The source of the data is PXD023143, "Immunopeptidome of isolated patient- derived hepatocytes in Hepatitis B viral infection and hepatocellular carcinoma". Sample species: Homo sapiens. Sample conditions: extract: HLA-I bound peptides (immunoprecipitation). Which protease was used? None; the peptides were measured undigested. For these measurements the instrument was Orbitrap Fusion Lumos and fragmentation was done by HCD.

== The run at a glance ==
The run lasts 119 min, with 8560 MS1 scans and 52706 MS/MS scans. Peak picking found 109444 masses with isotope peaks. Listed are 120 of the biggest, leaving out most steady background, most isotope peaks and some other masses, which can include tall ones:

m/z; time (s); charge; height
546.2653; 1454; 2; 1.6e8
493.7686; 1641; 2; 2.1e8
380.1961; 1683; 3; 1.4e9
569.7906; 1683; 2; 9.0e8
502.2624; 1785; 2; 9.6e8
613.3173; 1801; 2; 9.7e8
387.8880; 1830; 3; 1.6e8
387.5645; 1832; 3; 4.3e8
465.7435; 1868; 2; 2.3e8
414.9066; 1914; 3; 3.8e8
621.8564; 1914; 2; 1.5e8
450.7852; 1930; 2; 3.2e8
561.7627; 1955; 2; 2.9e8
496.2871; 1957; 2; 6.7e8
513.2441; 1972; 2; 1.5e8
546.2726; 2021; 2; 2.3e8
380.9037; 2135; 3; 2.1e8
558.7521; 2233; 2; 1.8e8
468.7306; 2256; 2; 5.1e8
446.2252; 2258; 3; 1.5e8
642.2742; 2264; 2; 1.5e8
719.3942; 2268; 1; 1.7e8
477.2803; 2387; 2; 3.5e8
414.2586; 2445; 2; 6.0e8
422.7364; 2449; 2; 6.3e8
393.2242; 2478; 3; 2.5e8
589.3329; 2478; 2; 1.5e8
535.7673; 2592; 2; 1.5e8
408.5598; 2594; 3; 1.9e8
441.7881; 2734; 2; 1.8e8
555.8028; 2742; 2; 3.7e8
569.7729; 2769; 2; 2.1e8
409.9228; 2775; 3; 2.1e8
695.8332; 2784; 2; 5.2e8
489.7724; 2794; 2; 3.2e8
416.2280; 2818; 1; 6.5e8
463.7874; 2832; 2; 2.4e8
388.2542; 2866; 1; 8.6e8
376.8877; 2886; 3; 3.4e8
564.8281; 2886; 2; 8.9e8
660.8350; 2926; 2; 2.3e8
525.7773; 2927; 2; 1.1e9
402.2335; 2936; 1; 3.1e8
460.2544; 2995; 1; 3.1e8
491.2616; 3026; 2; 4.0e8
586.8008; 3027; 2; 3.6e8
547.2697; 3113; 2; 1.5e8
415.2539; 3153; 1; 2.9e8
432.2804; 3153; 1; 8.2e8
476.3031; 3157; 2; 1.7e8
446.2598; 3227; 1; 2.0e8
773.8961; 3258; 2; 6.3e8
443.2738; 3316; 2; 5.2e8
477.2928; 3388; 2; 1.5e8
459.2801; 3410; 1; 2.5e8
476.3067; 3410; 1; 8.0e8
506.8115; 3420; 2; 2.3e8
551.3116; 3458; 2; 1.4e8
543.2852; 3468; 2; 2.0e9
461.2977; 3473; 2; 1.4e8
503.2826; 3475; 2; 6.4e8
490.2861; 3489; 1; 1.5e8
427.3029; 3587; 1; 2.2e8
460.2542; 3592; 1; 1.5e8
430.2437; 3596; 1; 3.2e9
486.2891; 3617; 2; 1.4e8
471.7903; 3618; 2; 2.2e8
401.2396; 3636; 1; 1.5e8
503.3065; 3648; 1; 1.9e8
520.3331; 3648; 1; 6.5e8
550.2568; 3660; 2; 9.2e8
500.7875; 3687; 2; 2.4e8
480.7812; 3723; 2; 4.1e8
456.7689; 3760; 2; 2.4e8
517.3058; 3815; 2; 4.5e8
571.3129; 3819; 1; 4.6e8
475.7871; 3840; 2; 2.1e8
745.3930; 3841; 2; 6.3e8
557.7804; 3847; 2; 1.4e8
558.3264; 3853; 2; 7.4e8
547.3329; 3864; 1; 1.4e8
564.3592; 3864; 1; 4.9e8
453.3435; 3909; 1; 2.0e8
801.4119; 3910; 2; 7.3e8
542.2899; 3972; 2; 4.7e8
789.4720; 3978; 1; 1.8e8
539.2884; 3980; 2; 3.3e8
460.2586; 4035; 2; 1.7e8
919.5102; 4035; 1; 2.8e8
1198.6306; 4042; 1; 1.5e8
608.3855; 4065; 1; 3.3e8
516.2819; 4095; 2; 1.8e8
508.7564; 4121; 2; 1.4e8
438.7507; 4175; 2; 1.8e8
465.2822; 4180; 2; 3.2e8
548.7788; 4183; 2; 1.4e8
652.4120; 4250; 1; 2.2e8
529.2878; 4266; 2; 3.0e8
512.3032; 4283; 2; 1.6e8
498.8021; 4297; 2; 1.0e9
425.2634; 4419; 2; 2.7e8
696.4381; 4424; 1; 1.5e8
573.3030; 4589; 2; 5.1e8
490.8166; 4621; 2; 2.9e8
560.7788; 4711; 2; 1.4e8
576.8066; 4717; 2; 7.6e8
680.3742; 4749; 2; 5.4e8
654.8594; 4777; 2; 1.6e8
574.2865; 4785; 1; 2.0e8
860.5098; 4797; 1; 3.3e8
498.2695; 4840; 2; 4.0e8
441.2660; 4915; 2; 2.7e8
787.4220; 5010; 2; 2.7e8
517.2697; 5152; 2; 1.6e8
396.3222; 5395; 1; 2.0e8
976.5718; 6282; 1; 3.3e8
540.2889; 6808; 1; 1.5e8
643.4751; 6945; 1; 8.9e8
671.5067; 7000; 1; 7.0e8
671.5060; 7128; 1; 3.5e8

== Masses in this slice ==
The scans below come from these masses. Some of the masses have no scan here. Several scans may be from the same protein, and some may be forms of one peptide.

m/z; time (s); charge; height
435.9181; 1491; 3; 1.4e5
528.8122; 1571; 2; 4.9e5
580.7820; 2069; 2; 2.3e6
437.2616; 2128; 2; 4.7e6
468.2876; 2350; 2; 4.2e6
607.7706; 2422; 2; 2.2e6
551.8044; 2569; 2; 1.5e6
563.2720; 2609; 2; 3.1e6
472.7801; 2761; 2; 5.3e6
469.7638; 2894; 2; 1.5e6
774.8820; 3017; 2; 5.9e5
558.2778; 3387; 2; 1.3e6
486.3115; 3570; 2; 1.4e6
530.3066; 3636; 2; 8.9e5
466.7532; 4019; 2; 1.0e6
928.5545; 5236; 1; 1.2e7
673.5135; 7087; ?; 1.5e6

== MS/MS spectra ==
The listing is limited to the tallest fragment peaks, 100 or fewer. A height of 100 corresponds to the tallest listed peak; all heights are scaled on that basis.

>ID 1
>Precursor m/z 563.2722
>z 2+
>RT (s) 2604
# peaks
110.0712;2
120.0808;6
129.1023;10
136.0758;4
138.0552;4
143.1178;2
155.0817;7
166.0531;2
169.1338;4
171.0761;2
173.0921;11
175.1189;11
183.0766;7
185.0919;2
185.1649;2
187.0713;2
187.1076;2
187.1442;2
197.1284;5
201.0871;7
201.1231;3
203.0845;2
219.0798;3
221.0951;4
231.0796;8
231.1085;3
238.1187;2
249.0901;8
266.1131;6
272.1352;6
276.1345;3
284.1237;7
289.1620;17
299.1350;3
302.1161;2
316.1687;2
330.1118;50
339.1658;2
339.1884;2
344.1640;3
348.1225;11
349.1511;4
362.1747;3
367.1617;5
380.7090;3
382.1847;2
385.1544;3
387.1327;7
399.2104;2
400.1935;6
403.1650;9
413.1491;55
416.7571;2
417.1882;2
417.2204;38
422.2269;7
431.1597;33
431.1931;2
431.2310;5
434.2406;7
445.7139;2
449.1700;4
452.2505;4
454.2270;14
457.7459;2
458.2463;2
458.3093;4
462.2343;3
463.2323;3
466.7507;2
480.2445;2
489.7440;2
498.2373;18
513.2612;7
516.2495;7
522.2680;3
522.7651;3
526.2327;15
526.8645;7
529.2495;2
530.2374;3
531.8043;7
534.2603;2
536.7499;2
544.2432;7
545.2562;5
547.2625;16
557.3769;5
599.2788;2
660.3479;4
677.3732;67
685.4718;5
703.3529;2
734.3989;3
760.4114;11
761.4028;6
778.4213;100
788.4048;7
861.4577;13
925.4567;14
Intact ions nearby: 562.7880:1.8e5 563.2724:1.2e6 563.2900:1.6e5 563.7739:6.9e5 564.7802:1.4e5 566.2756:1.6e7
Leading candidate: EAM[Oxidation]TIFQNR
Certainty: 0.99
Competing matches: none found
Assignments: 120.0808 imm. F | 173.0921 a2 | 175.1189 y1 | 183.0766 b2-H2O | 201.0871 b2 | 219.0798 internal AM[Oxidation] | 221.0951 internal M[Oxidation]T-CO | 231.0796 internal M[Oxidation]T-H2O | 249.0901 internal M[Oxidation]T | 272.1352 y2-NH3 | 276.1345 internal FQ | 284.1237 b3-CH4SO | 289.1620 y2 | 330.1118 b3-H2O | 339.1884 y5²⁺ | 344.1640 internal M[Oxidation]TI-H2O | 348.1225 b3 | 362.1747 internal M[Oxidation]TI | 380.7090 y6-H2O²⁺ | 399.2104 y3-H2O | 400.1935 y3-NH3 | 417.2204 y3 | 431.1597 b4-H2O | 431.2310 y7-CH4SO²⁺ | 449.1700 b4 | 454.2270 y7-H2O²⁺ | 463.2323 y7²⁺ | 489.7440 y8-H2O²⁺ | 544.2432 b5-H2O | 547.2625 y4-NH3 | 660.3479 y5-NH3 | 677.3732 y5 | 760.4114 y6-H2O | 778.4213 y6 | 861.4577 y7-CH4SO | 925.4567 y7

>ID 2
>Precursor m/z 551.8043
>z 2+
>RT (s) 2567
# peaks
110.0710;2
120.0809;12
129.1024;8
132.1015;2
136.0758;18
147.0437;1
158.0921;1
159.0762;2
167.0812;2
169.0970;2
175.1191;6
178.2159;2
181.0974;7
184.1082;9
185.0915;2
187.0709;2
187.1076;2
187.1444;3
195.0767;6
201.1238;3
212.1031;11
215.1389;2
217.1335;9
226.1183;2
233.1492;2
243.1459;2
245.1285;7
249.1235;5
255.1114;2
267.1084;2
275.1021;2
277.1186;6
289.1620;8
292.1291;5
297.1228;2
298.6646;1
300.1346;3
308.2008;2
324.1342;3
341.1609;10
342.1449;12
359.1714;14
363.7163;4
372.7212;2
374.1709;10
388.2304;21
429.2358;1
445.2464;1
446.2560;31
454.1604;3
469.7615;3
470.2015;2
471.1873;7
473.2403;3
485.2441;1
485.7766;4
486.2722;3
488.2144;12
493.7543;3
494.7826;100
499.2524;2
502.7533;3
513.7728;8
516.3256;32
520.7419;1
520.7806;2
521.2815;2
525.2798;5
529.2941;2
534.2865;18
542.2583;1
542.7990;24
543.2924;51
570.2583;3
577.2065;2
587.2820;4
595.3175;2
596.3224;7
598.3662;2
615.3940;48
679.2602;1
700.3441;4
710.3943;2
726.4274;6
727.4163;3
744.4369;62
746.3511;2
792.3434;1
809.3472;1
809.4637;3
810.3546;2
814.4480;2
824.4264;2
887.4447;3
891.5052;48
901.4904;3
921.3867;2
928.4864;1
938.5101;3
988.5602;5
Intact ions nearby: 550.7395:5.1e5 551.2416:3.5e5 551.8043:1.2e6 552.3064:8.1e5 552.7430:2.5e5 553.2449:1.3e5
Leading candidate: NPFEVKVNR
Certainty: 0.99
Competing matches: none found
Assignments: 120.0809 imm. F | 158.0921 y1-NH3 | 175.1191 y1 | 184.1082 a2 | 195.0767 b2-NH3 | 212.1031 b2 | 217.1335 internal PF-CO | 245.1285 internal PF | 249.1235 internal FE-CO | 277.1186 internal FE | 289.1620 y2 | 308.2008 y5²⁺ | 341.1609 b3-H2O | 342.1449 b3-NH3 | 359.1714 b3 | 363.7163 y6-H2O²⁺ | 372.7212 y6²⁺ | 374.1709 internal PFE | 388.2304 y3 | 446.2560 y7²⁺ | 470.2015 b4-H2O | 471.1873 b4-NH3 | 473.2403 internal PFEV | 485.7766 y8-H2O²⁺ | 486.2722 y8-NH3²⁺ | 488.2144 b4 | 494.7826 y8²⁺ | 516.3256 y4 | 542.7990 prec-H2O²⁺ | 543.2924 prec-NH3²⁺ | 570.2583 b5-NH3 | 587.2820 b5 | 598.3662 y5-NH3 | 615.3940 y5 | 726.4274 y6-H2O | 727.4163 y6-NH3 | 744.4369 y6 | 814.4480 b7 | 891.5052 y7 | 928.4864 b8 | 988.5602 y8

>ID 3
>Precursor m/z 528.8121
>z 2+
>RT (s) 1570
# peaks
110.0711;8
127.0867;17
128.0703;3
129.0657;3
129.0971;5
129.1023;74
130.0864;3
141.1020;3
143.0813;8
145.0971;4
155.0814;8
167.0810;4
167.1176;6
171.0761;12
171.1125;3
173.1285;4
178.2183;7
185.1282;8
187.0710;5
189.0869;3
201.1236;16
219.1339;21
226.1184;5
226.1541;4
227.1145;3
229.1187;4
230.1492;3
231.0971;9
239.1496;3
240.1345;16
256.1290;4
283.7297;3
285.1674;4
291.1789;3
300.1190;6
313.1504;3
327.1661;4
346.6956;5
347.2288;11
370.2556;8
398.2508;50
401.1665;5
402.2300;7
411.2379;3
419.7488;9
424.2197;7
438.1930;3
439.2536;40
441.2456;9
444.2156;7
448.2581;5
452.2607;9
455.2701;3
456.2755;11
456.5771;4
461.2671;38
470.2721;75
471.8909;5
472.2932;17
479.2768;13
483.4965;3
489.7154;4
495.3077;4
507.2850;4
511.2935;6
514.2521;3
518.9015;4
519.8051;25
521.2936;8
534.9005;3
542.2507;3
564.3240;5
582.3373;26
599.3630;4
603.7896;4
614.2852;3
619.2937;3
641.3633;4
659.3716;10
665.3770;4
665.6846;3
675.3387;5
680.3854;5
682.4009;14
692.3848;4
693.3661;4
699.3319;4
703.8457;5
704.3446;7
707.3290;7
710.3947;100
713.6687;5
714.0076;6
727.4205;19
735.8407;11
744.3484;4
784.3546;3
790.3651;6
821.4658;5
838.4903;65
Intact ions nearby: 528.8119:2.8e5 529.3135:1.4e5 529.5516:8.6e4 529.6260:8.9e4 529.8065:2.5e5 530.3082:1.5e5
Leading candidate: RQLPSQKTV
Certainty: 0.99
Competing matches: none found
Assignments: 201.1236 y2-H2O | 219.1339 y2 | 230.1492 internal KT | 239.1496 b4-H2O²⁺ | 285.1674 b2 | 313.1504 internal PSQ | 346.6956 b6-H2O²⁺ | 347.2288 y3 | 370.2556 a3 | 398.2508 b3 | 411.2379 b7-NH3²⁺ | 419.7488 b7²⁺ | 441.2456 internal PSQK | 461.2671 b8-H2O²⁺ | 470.2721 b8²⁺ | 495.3077 b4 | 519.8051 prec-H2O²⁺ | 564.3240 b5-H2O | 582.3373 b5 | 641.3633 y6-H2O | 659.3716 y6 | 682.4009 a6 | 692.3848 b6-H2O | 693.3661 b6-NH3 | 710.3947 b6 | 821.4658 b7-NH3 | 838.4903 b7

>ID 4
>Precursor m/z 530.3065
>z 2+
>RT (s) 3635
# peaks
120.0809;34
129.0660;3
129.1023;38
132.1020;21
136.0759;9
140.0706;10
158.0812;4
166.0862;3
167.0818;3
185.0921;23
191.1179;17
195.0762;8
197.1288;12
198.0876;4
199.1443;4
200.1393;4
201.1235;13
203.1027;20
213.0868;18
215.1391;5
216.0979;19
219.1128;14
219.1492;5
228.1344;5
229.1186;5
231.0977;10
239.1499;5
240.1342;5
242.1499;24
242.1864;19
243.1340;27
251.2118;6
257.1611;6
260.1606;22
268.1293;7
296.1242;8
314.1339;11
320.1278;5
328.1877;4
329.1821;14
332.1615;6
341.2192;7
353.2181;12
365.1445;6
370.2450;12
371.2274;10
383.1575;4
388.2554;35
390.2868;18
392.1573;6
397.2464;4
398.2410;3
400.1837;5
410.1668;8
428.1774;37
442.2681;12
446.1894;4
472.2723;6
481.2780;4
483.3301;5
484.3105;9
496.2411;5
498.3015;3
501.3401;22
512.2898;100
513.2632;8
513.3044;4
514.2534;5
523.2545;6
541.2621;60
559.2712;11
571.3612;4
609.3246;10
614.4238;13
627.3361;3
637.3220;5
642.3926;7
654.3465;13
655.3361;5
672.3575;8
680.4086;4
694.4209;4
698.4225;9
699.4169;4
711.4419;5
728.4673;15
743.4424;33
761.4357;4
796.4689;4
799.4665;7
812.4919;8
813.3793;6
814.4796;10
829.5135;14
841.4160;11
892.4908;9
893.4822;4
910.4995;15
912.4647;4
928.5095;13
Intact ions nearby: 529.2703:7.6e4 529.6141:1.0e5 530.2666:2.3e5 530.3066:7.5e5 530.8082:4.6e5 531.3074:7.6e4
Leading candidate: ETTNLLKQI
Certainty: 0.99
Competing matches: none found
Assignments: 132.1020 y1 | 203.1027 a2 | 213.0868 b2-H2O | 231.0977 b2 | 242.1499 y2-H2O | 243.1340 y2-NH3 | 260.1606 y2 | 314.1339 b3-H2O | 329.1821 internal TNL | 341.2192 internal NLL | 370.2450 y3-H2O | 371.2274 y3-NH3 | 388.2554 y3 | 428.1774 b4-H2O | 442.2681 internal TNLL | 446.1894 b4 | 483.3301 y4-H2O | 484.3105 y4-NH3 | 501.3401 y4 | 541.2621 b5-H2O | 559.2712 b5 | 614.4238 y5 | 654.3465 b6-H2O | 655.3361 b6-NH3 | 672.3575 b6 | 711.4419 y6-NH3 | 728.4673 y6 | 812.4919 y7-NH3 | 829.5135 y7 | 910.4995 b8-H2O | 928.5095 b8

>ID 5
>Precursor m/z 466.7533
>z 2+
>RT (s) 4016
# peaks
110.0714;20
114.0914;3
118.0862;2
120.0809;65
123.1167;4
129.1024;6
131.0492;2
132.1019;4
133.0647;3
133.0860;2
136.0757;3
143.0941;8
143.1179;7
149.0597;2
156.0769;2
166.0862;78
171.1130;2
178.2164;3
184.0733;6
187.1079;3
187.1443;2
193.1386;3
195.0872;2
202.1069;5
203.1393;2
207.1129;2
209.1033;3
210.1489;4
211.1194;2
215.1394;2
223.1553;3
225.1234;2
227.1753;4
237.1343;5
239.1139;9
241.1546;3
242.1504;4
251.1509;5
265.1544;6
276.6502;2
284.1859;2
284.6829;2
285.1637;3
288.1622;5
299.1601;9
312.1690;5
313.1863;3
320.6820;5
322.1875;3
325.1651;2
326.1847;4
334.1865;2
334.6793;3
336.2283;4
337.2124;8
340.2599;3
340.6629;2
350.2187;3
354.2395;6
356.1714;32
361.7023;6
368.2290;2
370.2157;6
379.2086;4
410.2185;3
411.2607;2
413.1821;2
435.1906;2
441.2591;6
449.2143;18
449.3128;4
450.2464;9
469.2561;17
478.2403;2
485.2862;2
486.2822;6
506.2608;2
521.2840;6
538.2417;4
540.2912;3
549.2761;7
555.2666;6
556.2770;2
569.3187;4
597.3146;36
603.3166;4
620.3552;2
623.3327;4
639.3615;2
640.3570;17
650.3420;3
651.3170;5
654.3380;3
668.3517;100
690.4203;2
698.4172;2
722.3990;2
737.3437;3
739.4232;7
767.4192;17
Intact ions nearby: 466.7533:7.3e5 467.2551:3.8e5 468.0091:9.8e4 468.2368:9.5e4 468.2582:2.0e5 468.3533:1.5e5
Leading candidate: FAHIQAVF
Certainty: 0.95
Competing matches: none found
Assignments: 110.0714 imm. H | 120.0809 imm. F | 143.1179 internal AV-CO | 166.0862 y1 | 171.1130 internal AV | 209.1033 internal AH | 223.1553 internal HI-CO | 242.1504 internal IQ | 251.1509 internal HI | 265.1544 y2 | 299.1601 b5²⁺ | 313.1863 internal IQA | 322.1875 internal AHI | 334.6793 b6²⁺ | 356.1714 b3 | 379.2086 internal HIQ | 441.2591 a4 | 450.2464 internal AHIQ | 469.2561 b4 | 569.3187 a5 | 597.3146 b5 | 640.3570 a6 | 650.3420 b6-H2O | 668.3517 b6 | 739.4232 a7 | 767.4192 b7

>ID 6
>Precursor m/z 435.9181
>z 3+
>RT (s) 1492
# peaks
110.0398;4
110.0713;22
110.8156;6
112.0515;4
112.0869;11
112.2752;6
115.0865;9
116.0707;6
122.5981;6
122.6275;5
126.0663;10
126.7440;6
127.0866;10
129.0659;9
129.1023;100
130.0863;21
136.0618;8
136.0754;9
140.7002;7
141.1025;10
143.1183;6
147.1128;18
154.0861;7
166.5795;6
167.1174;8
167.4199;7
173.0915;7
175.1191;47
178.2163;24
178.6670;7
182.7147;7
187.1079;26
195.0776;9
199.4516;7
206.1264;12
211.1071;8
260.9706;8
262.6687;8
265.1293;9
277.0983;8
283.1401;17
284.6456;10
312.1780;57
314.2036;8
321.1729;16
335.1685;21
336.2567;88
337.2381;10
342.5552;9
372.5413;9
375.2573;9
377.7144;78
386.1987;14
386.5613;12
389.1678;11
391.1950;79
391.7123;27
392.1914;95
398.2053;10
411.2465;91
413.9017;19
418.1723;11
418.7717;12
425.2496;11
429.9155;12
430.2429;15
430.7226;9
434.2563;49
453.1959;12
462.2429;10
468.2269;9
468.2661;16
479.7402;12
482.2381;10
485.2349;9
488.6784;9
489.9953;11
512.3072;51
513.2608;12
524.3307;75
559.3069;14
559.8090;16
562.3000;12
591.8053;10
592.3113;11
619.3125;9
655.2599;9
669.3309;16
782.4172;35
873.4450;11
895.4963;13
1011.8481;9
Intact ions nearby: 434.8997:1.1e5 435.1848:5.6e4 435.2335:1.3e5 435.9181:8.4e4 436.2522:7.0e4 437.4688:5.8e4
Leading candidate: unassigned

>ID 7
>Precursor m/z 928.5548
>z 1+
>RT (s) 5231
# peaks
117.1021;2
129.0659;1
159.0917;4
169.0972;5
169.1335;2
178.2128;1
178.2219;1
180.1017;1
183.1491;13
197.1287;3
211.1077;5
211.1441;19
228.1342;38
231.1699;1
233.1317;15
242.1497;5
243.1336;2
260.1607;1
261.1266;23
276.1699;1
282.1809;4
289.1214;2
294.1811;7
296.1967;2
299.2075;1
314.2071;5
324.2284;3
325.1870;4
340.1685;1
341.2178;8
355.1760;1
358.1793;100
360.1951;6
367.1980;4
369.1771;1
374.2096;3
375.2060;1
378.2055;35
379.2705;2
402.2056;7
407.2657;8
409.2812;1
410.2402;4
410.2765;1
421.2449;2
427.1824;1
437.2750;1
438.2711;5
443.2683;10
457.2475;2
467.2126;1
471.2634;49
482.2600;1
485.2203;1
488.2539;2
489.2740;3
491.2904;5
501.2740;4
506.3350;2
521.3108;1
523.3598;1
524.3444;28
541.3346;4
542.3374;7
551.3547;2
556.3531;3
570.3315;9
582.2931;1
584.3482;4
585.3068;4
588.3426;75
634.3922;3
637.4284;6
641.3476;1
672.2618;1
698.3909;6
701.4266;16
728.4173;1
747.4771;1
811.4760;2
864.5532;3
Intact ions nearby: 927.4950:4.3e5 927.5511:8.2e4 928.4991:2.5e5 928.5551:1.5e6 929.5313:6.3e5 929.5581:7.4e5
Leading candidate: VQIPIM[Oxidation]LV
Certainty: 0.99
Competing matches: none found
Assignments: 228.1342 b2 | 231.1699 y2 | 314.2071 y3-CH4SO | 324.2284 internal IPI | 341.2178 b3 | 358.1793 internal PIM[Oxidation] | 360.1951 y3-H2O | 374.2096 internal IM[Oxidation]L | 378.2055 y3 | 410.2765 a4 | 421.2449 b4-NH3 | 438.2711 b4 | 471.2634 internal IPIM[Oxidation] | 491.2904 y4 | 523.3598 a5 | 524.3444 y5-CH4SO | 551.3547 b5 | 588.3426 y5 | 634.3922 b6-CH4SO | 637.4284 y6-CH4SO | 698.3909 b6 | 701.4266 y6 | 747.4771 b7-CH4SO | 811.4760 b7 | 864.5532 prec-CH4SO

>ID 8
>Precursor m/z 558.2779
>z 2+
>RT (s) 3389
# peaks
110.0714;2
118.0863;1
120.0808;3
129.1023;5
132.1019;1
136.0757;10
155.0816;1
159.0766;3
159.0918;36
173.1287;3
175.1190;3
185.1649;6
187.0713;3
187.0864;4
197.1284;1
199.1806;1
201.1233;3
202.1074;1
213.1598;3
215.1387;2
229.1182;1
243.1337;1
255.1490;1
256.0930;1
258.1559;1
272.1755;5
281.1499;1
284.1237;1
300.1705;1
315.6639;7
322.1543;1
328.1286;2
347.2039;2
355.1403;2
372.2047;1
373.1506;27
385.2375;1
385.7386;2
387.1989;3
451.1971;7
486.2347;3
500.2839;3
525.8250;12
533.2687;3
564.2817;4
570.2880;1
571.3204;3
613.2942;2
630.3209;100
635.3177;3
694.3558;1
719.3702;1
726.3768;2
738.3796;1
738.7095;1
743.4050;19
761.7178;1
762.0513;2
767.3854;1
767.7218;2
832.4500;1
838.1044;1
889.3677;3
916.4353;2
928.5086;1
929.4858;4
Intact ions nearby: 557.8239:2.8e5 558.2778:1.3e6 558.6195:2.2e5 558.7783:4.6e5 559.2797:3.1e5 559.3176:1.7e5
Leading candidate: DAWLPGEATR
Certainty: 0.99
Competing matches: none found
Assignments: 155.0816 internal PG | 159.0766 a2 | 159.0918 imm. W | 175.1190 y1 | 187.0713 b2 | 258.1559 y2-H2O | 272.1755 internal WL-CO | 284.1237 internal PGE | 300.1705 internal WL | 315.6639 y6²⁺ | 347.2039 y3 | 355.1403 b3-H2O | 372.2047 y7²⁺ | 373.1506 b3 | 486.2347 b4 | 533.2687 y5 | 613.2942 y6-NH3 | 630.3209 y6 | 726.3768 y7-NH3 | 743.4050 y7 | 929.4858 y8

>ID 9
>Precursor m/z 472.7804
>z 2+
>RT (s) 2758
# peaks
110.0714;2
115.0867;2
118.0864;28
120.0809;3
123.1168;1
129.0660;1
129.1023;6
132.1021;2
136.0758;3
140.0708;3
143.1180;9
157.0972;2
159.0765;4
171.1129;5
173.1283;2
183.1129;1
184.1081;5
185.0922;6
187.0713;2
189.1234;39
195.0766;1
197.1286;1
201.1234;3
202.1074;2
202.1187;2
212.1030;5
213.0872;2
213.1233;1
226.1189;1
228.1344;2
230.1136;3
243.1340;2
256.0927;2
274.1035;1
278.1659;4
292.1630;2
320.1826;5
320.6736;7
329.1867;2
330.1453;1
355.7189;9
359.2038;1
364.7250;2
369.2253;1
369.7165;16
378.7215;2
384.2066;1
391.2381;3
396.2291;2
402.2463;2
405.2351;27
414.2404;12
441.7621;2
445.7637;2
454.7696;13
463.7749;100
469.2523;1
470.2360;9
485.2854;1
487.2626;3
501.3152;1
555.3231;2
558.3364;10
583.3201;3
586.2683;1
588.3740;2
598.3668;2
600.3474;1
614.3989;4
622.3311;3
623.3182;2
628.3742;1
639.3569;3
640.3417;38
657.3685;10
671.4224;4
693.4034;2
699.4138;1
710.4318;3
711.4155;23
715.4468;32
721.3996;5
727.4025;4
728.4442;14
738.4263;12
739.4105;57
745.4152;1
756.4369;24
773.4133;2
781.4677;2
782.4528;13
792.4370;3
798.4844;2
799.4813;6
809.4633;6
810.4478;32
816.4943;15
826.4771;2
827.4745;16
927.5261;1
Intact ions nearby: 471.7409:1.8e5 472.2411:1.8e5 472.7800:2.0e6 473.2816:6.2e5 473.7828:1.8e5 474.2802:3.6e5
Leading candidate: QTTRIGVAV
Certainty: 0.99
Competing matches: none found
Assignments: 118.0864 y1 | 129.1023 internal GV-CO | 157.0972 internal GV | 171.1129 y2-H2O | 189.1234 y2 | 202.1187 a2 | 212.1030 b2-H2O | 213.0872 b2-NH3 | 228.1344 internal GVA | 230.1136 b2 | 292.1630 b5-NH3²⁺ | 320.1826 b6-H2O²⁺ | 320.6736 b6-NH3²⁺ | 329.1867 b6²⁺ | 359.2038 internal TTR | 369.7165 b7-H2O²⁺ | 378.7215 b7²⁺ | 405.2351 b8-H2O²⁺ | 414.2404 b8²⁺ | 463.7749 prec-H2O²⁺ | 469.2523 b4-H2O | 470.2360 b4-NH3 | 487.2626 b4 | 583.3201 b5-NH3 | 600.3474 b5 | 614.3989 y6 | 639.3569 b6-H2O | 640.3417 b6-NH3 | 657.3685 b6 | 715.4468 y7 | 728.4442 a7 | 738.4263 b7-H2O | 739.4105 b7-NH3 | 756.4369 b7 | 798.4844 y8-H2O | 799.4813 a8 | 809.4633 b8-H2O | 810.4478 b8-NH3 | 816.4943 y8 | 827.4745 b8

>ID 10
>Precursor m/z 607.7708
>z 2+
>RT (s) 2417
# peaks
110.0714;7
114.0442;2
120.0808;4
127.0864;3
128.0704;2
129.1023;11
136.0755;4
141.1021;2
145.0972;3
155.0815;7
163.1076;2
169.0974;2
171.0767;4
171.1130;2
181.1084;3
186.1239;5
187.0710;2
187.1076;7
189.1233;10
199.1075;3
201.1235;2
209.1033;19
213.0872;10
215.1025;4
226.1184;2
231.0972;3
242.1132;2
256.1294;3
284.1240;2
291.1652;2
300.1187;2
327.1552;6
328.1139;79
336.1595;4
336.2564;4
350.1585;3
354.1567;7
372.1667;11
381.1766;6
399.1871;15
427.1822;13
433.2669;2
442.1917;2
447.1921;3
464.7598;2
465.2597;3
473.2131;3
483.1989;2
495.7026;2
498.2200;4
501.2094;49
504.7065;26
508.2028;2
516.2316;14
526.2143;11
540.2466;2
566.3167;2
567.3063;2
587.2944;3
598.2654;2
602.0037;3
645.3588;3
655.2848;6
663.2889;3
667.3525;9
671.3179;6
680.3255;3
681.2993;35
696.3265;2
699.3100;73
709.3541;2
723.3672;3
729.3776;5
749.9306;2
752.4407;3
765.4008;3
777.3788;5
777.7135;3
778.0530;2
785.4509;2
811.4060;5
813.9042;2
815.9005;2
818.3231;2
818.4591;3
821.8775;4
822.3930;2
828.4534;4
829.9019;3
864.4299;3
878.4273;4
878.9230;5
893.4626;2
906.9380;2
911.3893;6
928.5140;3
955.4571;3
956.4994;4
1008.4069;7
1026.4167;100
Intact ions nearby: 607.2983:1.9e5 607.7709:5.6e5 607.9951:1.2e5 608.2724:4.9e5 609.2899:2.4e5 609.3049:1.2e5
Leading candidate: HAYEPTPDDVA
Certainty: 0.99
Competing matches: none found
Assignments: 110.0714 imm. H | 136.0755 imm. Y | 171.1130 y2-H2O | 181.1084 a2 | 187.1076 internal DV-CO | 189.1233 y2 | 199.1075 internal PT | 209.1033 b2 | 213.0872 internal PD | 215.1025 internal DV | 328.1139 internal PDD | 350.1585 b6²⁺ | 354.1567 b3-H2O | 372.1667 b3 | 427.1822 internal PDDV | 447.1921 b8-H2O²⁺ | 473.2131 a4 | 483.1989 b4-H2O | 498.2200 y5-H2O | 501.2094 b4 | 504.7065 b9-H2O²⁺ | 516.2316 y5 | 526.2143 internal PTPDD | 598.2654 b5 | 671.3179 a6 | 681.2993 b6-H2O | 696.3265 y7-H2O | 699.3100 b6 | 911.3893 b8 | 1008.4069 b9-H2O | 1026.4167 b9

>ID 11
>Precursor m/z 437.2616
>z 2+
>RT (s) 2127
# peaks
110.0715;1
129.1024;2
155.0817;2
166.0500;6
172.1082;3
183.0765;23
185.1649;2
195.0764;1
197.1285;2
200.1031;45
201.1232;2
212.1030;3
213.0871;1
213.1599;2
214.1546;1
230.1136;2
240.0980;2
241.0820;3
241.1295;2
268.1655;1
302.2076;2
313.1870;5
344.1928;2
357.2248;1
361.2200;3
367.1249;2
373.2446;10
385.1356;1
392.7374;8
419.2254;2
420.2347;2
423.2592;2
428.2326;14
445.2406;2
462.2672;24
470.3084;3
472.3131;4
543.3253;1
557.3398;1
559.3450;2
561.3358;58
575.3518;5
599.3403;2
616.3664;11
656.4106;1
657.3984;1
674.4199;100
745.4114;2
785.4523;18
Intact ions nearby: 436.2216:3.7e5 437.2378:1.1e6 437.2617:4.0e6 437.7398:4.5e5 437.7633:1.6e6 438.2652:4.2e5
Leading candidate: AQIVTRSV
Certainty: 0.99
Competing matches: none found
Assignments: 172.1082 a2 | 183.0765 b2-NH3 | 185.1649 internal IV-CO | 200.1031 b2 | 201.1232 internal VT | 213.1599 internal IV | 313.1870 b3 | 344.1928 y3-NH3 | 357.2248 internal VTR | 361.2200 y3 | 392.7374 y7-H2O²⁺ | 445.2406 y4-NH3 | 462.2672 y4 | 470.3084 internal IVTR | 543.3253 y5-H2O | 561.3358 y5 | 656.4106 y6-H2O | 657.3984 y6-NH3 | 674.4199 y6 | 785.4523 y7-NH3

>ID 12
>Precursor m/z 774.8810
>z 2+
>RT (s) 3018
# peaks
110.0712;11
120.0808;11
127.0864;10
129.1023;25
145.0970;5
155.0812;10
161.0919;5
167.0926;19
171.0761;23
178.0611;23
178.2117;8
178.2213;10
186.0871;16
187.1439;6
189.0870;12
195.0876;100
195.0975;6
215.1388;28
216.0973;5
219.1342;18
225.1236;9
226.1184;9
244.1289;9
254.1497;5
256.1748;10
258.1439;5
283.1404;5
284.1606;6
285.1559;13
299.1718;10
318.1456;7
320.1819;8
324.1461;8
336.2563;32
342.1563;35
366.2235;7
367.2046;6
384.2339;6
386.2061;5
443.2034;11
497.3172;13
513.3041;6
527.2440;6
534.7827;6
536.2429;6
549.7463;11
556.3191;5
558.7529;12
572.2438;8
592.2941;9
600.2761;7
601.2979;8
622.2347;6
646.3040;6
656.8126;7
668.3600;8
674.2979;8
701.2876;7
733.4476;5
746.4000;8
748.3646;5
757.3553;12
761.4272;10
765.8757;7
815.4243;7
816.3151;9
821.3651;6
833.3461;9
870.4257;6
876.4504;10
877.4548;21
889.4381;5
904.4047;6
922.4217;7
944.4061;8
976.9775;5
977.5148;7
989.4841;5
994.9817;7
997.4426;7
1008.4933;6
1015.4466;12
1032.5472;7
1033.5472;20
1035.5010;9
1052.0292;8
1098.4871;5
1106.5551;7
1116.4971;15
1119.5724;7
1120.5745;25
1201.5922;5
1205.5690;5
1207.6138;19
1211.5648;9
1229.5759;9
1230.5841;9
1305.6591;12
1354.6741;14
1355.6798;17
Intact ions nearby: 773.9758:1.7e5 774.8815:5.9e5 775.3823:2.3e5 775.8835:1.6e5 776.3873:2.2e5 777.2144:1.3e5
Leading candidate: GHFTEEDKATITSL
Certainty: 0.99
Competing matches: none found
Assignments: 110.0712 imm. H | 120.0808 imm. F | 167.0926 a2 | 195.0876 b2 | 219.1342 y2 | 320.1819 y3 | 324.1461 b3-H2O | 342.1563 b3 | 443.2034 b4 | 549.7463 b10-H2O²⁺ | 558.7529 b10²⁺ | 572.2438 b5 | 656.8126 b12-H2O²⁺ | 701.2876 b6 | 733.4476 y7 | 765.8757 prec-H2O²⁺ | 816.3151 b7 | 944.4061 b8 | 977.5148 y9 | 997.4426 b9-H2O | 1015.4466 b9 | 1098.4871 b10-H2O | 1106.5551 y10 | 1116.4971 b10 | 1201.5922 a11 | 1207.6138 y11 | 1211.5648 b11-H2O | 1229.5759 b11 | 1230.5841 b11 M+1 | 1354.6741 y12 | 1355.6798 y12 M+1

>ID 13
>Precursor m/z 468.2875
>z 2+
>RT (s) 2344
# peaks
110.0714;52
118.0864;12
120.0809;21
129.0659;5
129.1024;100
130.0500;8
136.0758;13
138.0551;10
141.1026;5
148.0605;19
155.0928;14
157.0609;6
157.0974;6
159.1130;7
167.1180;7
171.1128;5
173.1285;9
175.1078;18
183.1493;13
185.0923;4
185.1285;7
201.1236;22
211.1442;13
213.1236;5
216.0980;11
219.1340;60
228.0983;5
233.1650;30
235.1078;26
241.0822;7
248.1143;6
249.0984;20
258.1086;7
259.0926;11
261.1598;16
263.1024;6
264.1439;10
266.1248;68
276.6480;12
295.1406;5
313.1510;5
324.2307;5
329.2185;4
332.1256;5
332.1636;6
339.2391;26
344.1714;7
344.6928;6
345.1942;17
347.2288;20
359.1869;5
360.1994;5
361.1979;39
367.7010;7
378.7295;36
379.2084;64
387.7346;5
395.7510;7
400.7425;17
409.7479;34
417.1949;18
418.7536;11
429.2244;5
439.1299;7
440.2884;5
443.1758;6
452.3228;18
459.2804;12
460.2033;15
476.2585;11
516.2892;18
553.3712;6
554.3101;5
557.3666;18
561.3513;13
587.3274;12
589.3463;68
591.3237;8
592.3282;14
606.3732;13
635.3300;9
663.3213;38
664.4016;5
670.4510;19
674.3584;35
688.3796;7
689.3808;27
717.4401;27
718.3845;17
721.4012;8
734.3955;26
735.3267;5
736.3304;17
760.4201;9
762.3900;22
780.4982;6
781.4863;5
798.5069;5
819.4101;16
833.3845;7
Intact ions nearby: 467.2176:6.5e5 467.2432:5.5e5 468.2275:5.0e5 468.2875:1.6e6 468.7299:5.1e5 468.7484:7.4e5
Leading candidate: HQLPIKTV
Certainty: 0.99
Competing matches: none found
Assignments: 110.0714 imm. H | 118.0864 y1 | 201.1236 y2-H2O | 219.1340 y2 | 248.1143 b2-H2O | 249.0984 b2-NH3 | 266.1248 b2 | 324.2307 internal LPI | 329.2185 y3-H2O | 339.2391 internal PIK | 347.2288 y3 | 361.1979 b3-H2O | 379.2084 b3 | 400.7425 b7-H2O²⁺ | 409.7479 b7²⁺ | 440.2884 internal PIKT | 452.3228 internal LPIK | 459.2804 prec-H2O²⁺ | 476.2585 b4 | 557.3666 y5 | 561.3513 a5 | 589.3463 b5 | 670.4510 y6 | 717.4401 b6 | 780.4982 y7-H2O | 781.4863 y7-NH3 | 798.5069 y7

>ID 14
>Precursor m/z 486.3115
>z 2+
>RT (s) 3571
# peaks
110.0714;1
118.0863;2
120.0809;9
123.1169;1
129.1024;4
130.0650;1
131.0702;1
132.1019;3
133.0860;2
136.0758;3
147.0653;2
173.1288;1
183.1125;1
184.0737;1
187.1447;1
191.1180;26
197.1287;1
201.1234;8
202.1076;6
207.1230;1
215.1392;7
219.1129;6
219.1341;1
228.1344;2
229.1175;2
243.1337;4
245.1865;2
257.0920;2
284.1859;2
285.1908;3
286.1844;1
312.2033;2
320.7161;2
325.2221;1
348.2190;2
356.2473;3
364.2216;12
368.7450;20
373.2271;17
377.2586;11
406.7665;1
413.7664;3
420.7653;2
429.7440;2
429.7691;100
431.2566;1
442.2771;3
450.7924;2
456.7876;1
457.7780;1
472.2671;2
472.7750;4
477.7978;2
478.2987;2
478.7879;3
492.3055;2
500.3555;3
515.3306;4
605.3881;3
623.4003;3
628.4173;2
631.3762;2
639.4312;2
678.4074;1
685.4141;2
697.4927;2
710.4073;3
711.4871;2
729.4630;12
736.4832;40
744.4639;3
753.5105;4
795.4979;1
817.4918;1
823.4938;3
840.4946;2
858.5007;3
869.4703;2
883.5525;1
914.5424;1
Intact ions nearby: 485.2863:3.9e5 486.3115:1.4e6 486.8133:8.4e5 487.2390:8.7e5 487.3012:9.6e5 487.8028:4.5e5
Leading candidate: AFPRVRII
Certainty: 0.80
Competing matches: something else (0.20)
Assignments: 120.0809 imm. F | 132.1019 y1 | 191.1180 a2 | 219.1129 b2 | 245.1865 y2 | 364.2216 b6²⁺ | 368.7450 y6-NH3²⁺ | 377.2586 y6²⁺ | 420.7653 b7²⁺ | 442.2771 y7-NH3²⁺ | 450.7924 y7²⁺ | 472.2671 b4 | 477.7978 prec-NH3²⁺ | 478.2987 prec-NH3²⁺ M+1 | 500.3555 y4 | 639.4312 y5-NH3 | 710.4073 b6-NH3 | 736.4832 y6-NH3 | 753.5105 y6 | 823.4938 b7-NH3 | 883.5525 y7-NH3

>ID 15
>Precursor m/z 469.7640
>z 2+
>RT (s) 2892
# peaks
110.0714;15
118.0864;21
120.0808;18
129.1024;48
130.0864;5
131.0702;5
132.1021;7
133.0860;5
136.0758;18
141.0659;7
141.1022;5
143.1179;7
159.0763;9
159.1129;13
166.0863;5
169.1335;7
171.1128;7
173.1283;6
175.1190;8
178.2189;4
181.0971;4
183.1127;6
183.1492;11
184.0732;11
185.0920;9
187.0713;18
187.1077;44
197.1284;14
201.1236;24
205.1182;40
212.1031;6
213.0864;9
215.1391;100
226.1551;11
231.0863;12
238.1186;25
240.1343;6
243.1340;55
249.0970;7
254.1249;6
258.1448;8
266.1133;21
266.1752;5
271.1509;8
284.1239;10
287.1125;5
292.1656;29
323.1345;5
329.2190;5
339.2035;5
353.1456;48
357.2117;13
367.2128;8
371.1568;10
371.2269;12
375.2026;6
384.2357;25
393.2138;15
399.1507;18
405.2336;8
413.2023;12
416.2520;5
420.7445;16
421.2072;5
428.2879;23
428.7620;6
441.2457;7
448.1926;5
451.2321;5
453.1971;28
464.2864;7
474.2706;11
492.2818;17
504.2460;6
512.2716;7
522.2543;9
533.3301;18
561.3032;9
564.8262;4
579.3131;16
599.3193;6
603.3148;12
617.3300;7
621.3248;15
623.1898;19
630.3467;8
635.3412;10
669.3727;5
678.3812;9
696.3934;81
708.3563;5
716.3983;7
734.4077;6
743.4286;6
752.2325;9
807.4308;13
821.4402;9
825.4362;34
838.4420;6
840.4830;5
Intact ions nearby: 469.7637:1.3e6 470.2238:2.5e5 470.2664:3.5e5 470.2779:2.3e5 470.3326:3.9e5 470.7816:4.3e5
Leading candidate: LEYKTVSV
Certainty: 0.99
Competing matches: none found
Assignments: 118.0864 y1 | 136.0758 imm. Y | 187.1077 y2-H2O | 205.1182 y2 | 215.1391 a2 | 243.1340 b2 | 329.2190 internal KTV | 375.2026 internal YKT-H2O | 393.2138 internal YKT | 405.2336 y4 | 416.2520 internal KTVS | 421.2072 internal EYK | 492.2818 internal YKTV | 522.2543 internal EYKT | 533.3301 y5 | 617.3300 b5-H2O | 635.3412 b5 | 678.3812 y6-H2O | 696.3934 y6 | 716.3983 b6-H2O | 734.4077 b6 | 807.4308 y7-H2O | 821.4402 b7 | 825.4362 y7

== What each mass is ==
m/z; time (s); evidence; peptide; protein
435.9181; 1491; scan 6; unassigned; -
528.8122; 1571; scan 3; RQLPSQKTV; TOX4
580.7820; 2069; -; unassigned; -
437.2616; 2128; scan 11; AQIVTRSV; TOX4
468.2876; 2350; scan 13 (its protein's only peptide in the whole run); HQLPIKTV; FOXK2 (rests on one peptide)
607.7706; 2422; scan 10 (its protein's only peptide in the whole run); HAYEPTPDDVA; ACSL5 (rests on one peptide)
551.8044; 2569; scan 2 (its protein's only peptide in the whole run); NPFEVKVNR; NOP14 (rests on one peptide)
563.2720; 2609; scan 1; EAM[Oxidation]TIFQNR; POC5
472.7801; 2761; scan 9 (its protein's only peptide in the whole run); QTTRIGVAV; TCEA3 (rests on one peptide)
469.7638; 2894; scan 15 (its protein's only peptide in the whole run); LEYKTVSV; TRIM26 (rests on one peptide)
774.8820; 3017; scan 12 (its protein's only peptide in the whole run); GHFTEEDKATITSL; HBG2 (or a close relative) (rests on one peptide)
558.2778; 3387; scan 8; DAWLPGEATR; TRAPPC12
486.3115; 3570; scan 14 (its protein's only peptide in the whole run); AFPRVRII (uncertain); UCKL1, if the peptide is right (rests on one peptide)
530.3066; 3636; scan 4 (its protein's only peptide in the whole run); ETTNLLKQI; CRYBG3 (rests on one peptide)
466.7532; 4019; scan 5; FAHIQAVF; TRAPPC12
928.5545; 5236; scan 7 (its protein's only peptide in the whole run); VQIPIM[Oxidation]LV; RHEB (rests on one peptide)
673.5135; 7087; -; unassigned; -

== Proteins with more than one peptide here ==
- Scans 3 and 11: 2 peptides of TOX high mobility group box family member 4 (TOX4, O94842). These scans cover residues 193-201 and 416-423 of its 621 residues.
- Scans 5 and 8: 2 peptides of Trafficking protein particle complex subunit 12 (TRAPPC12, Q8WVT3). These scans cover residues 280-287 and 308-317 of its 735 residues.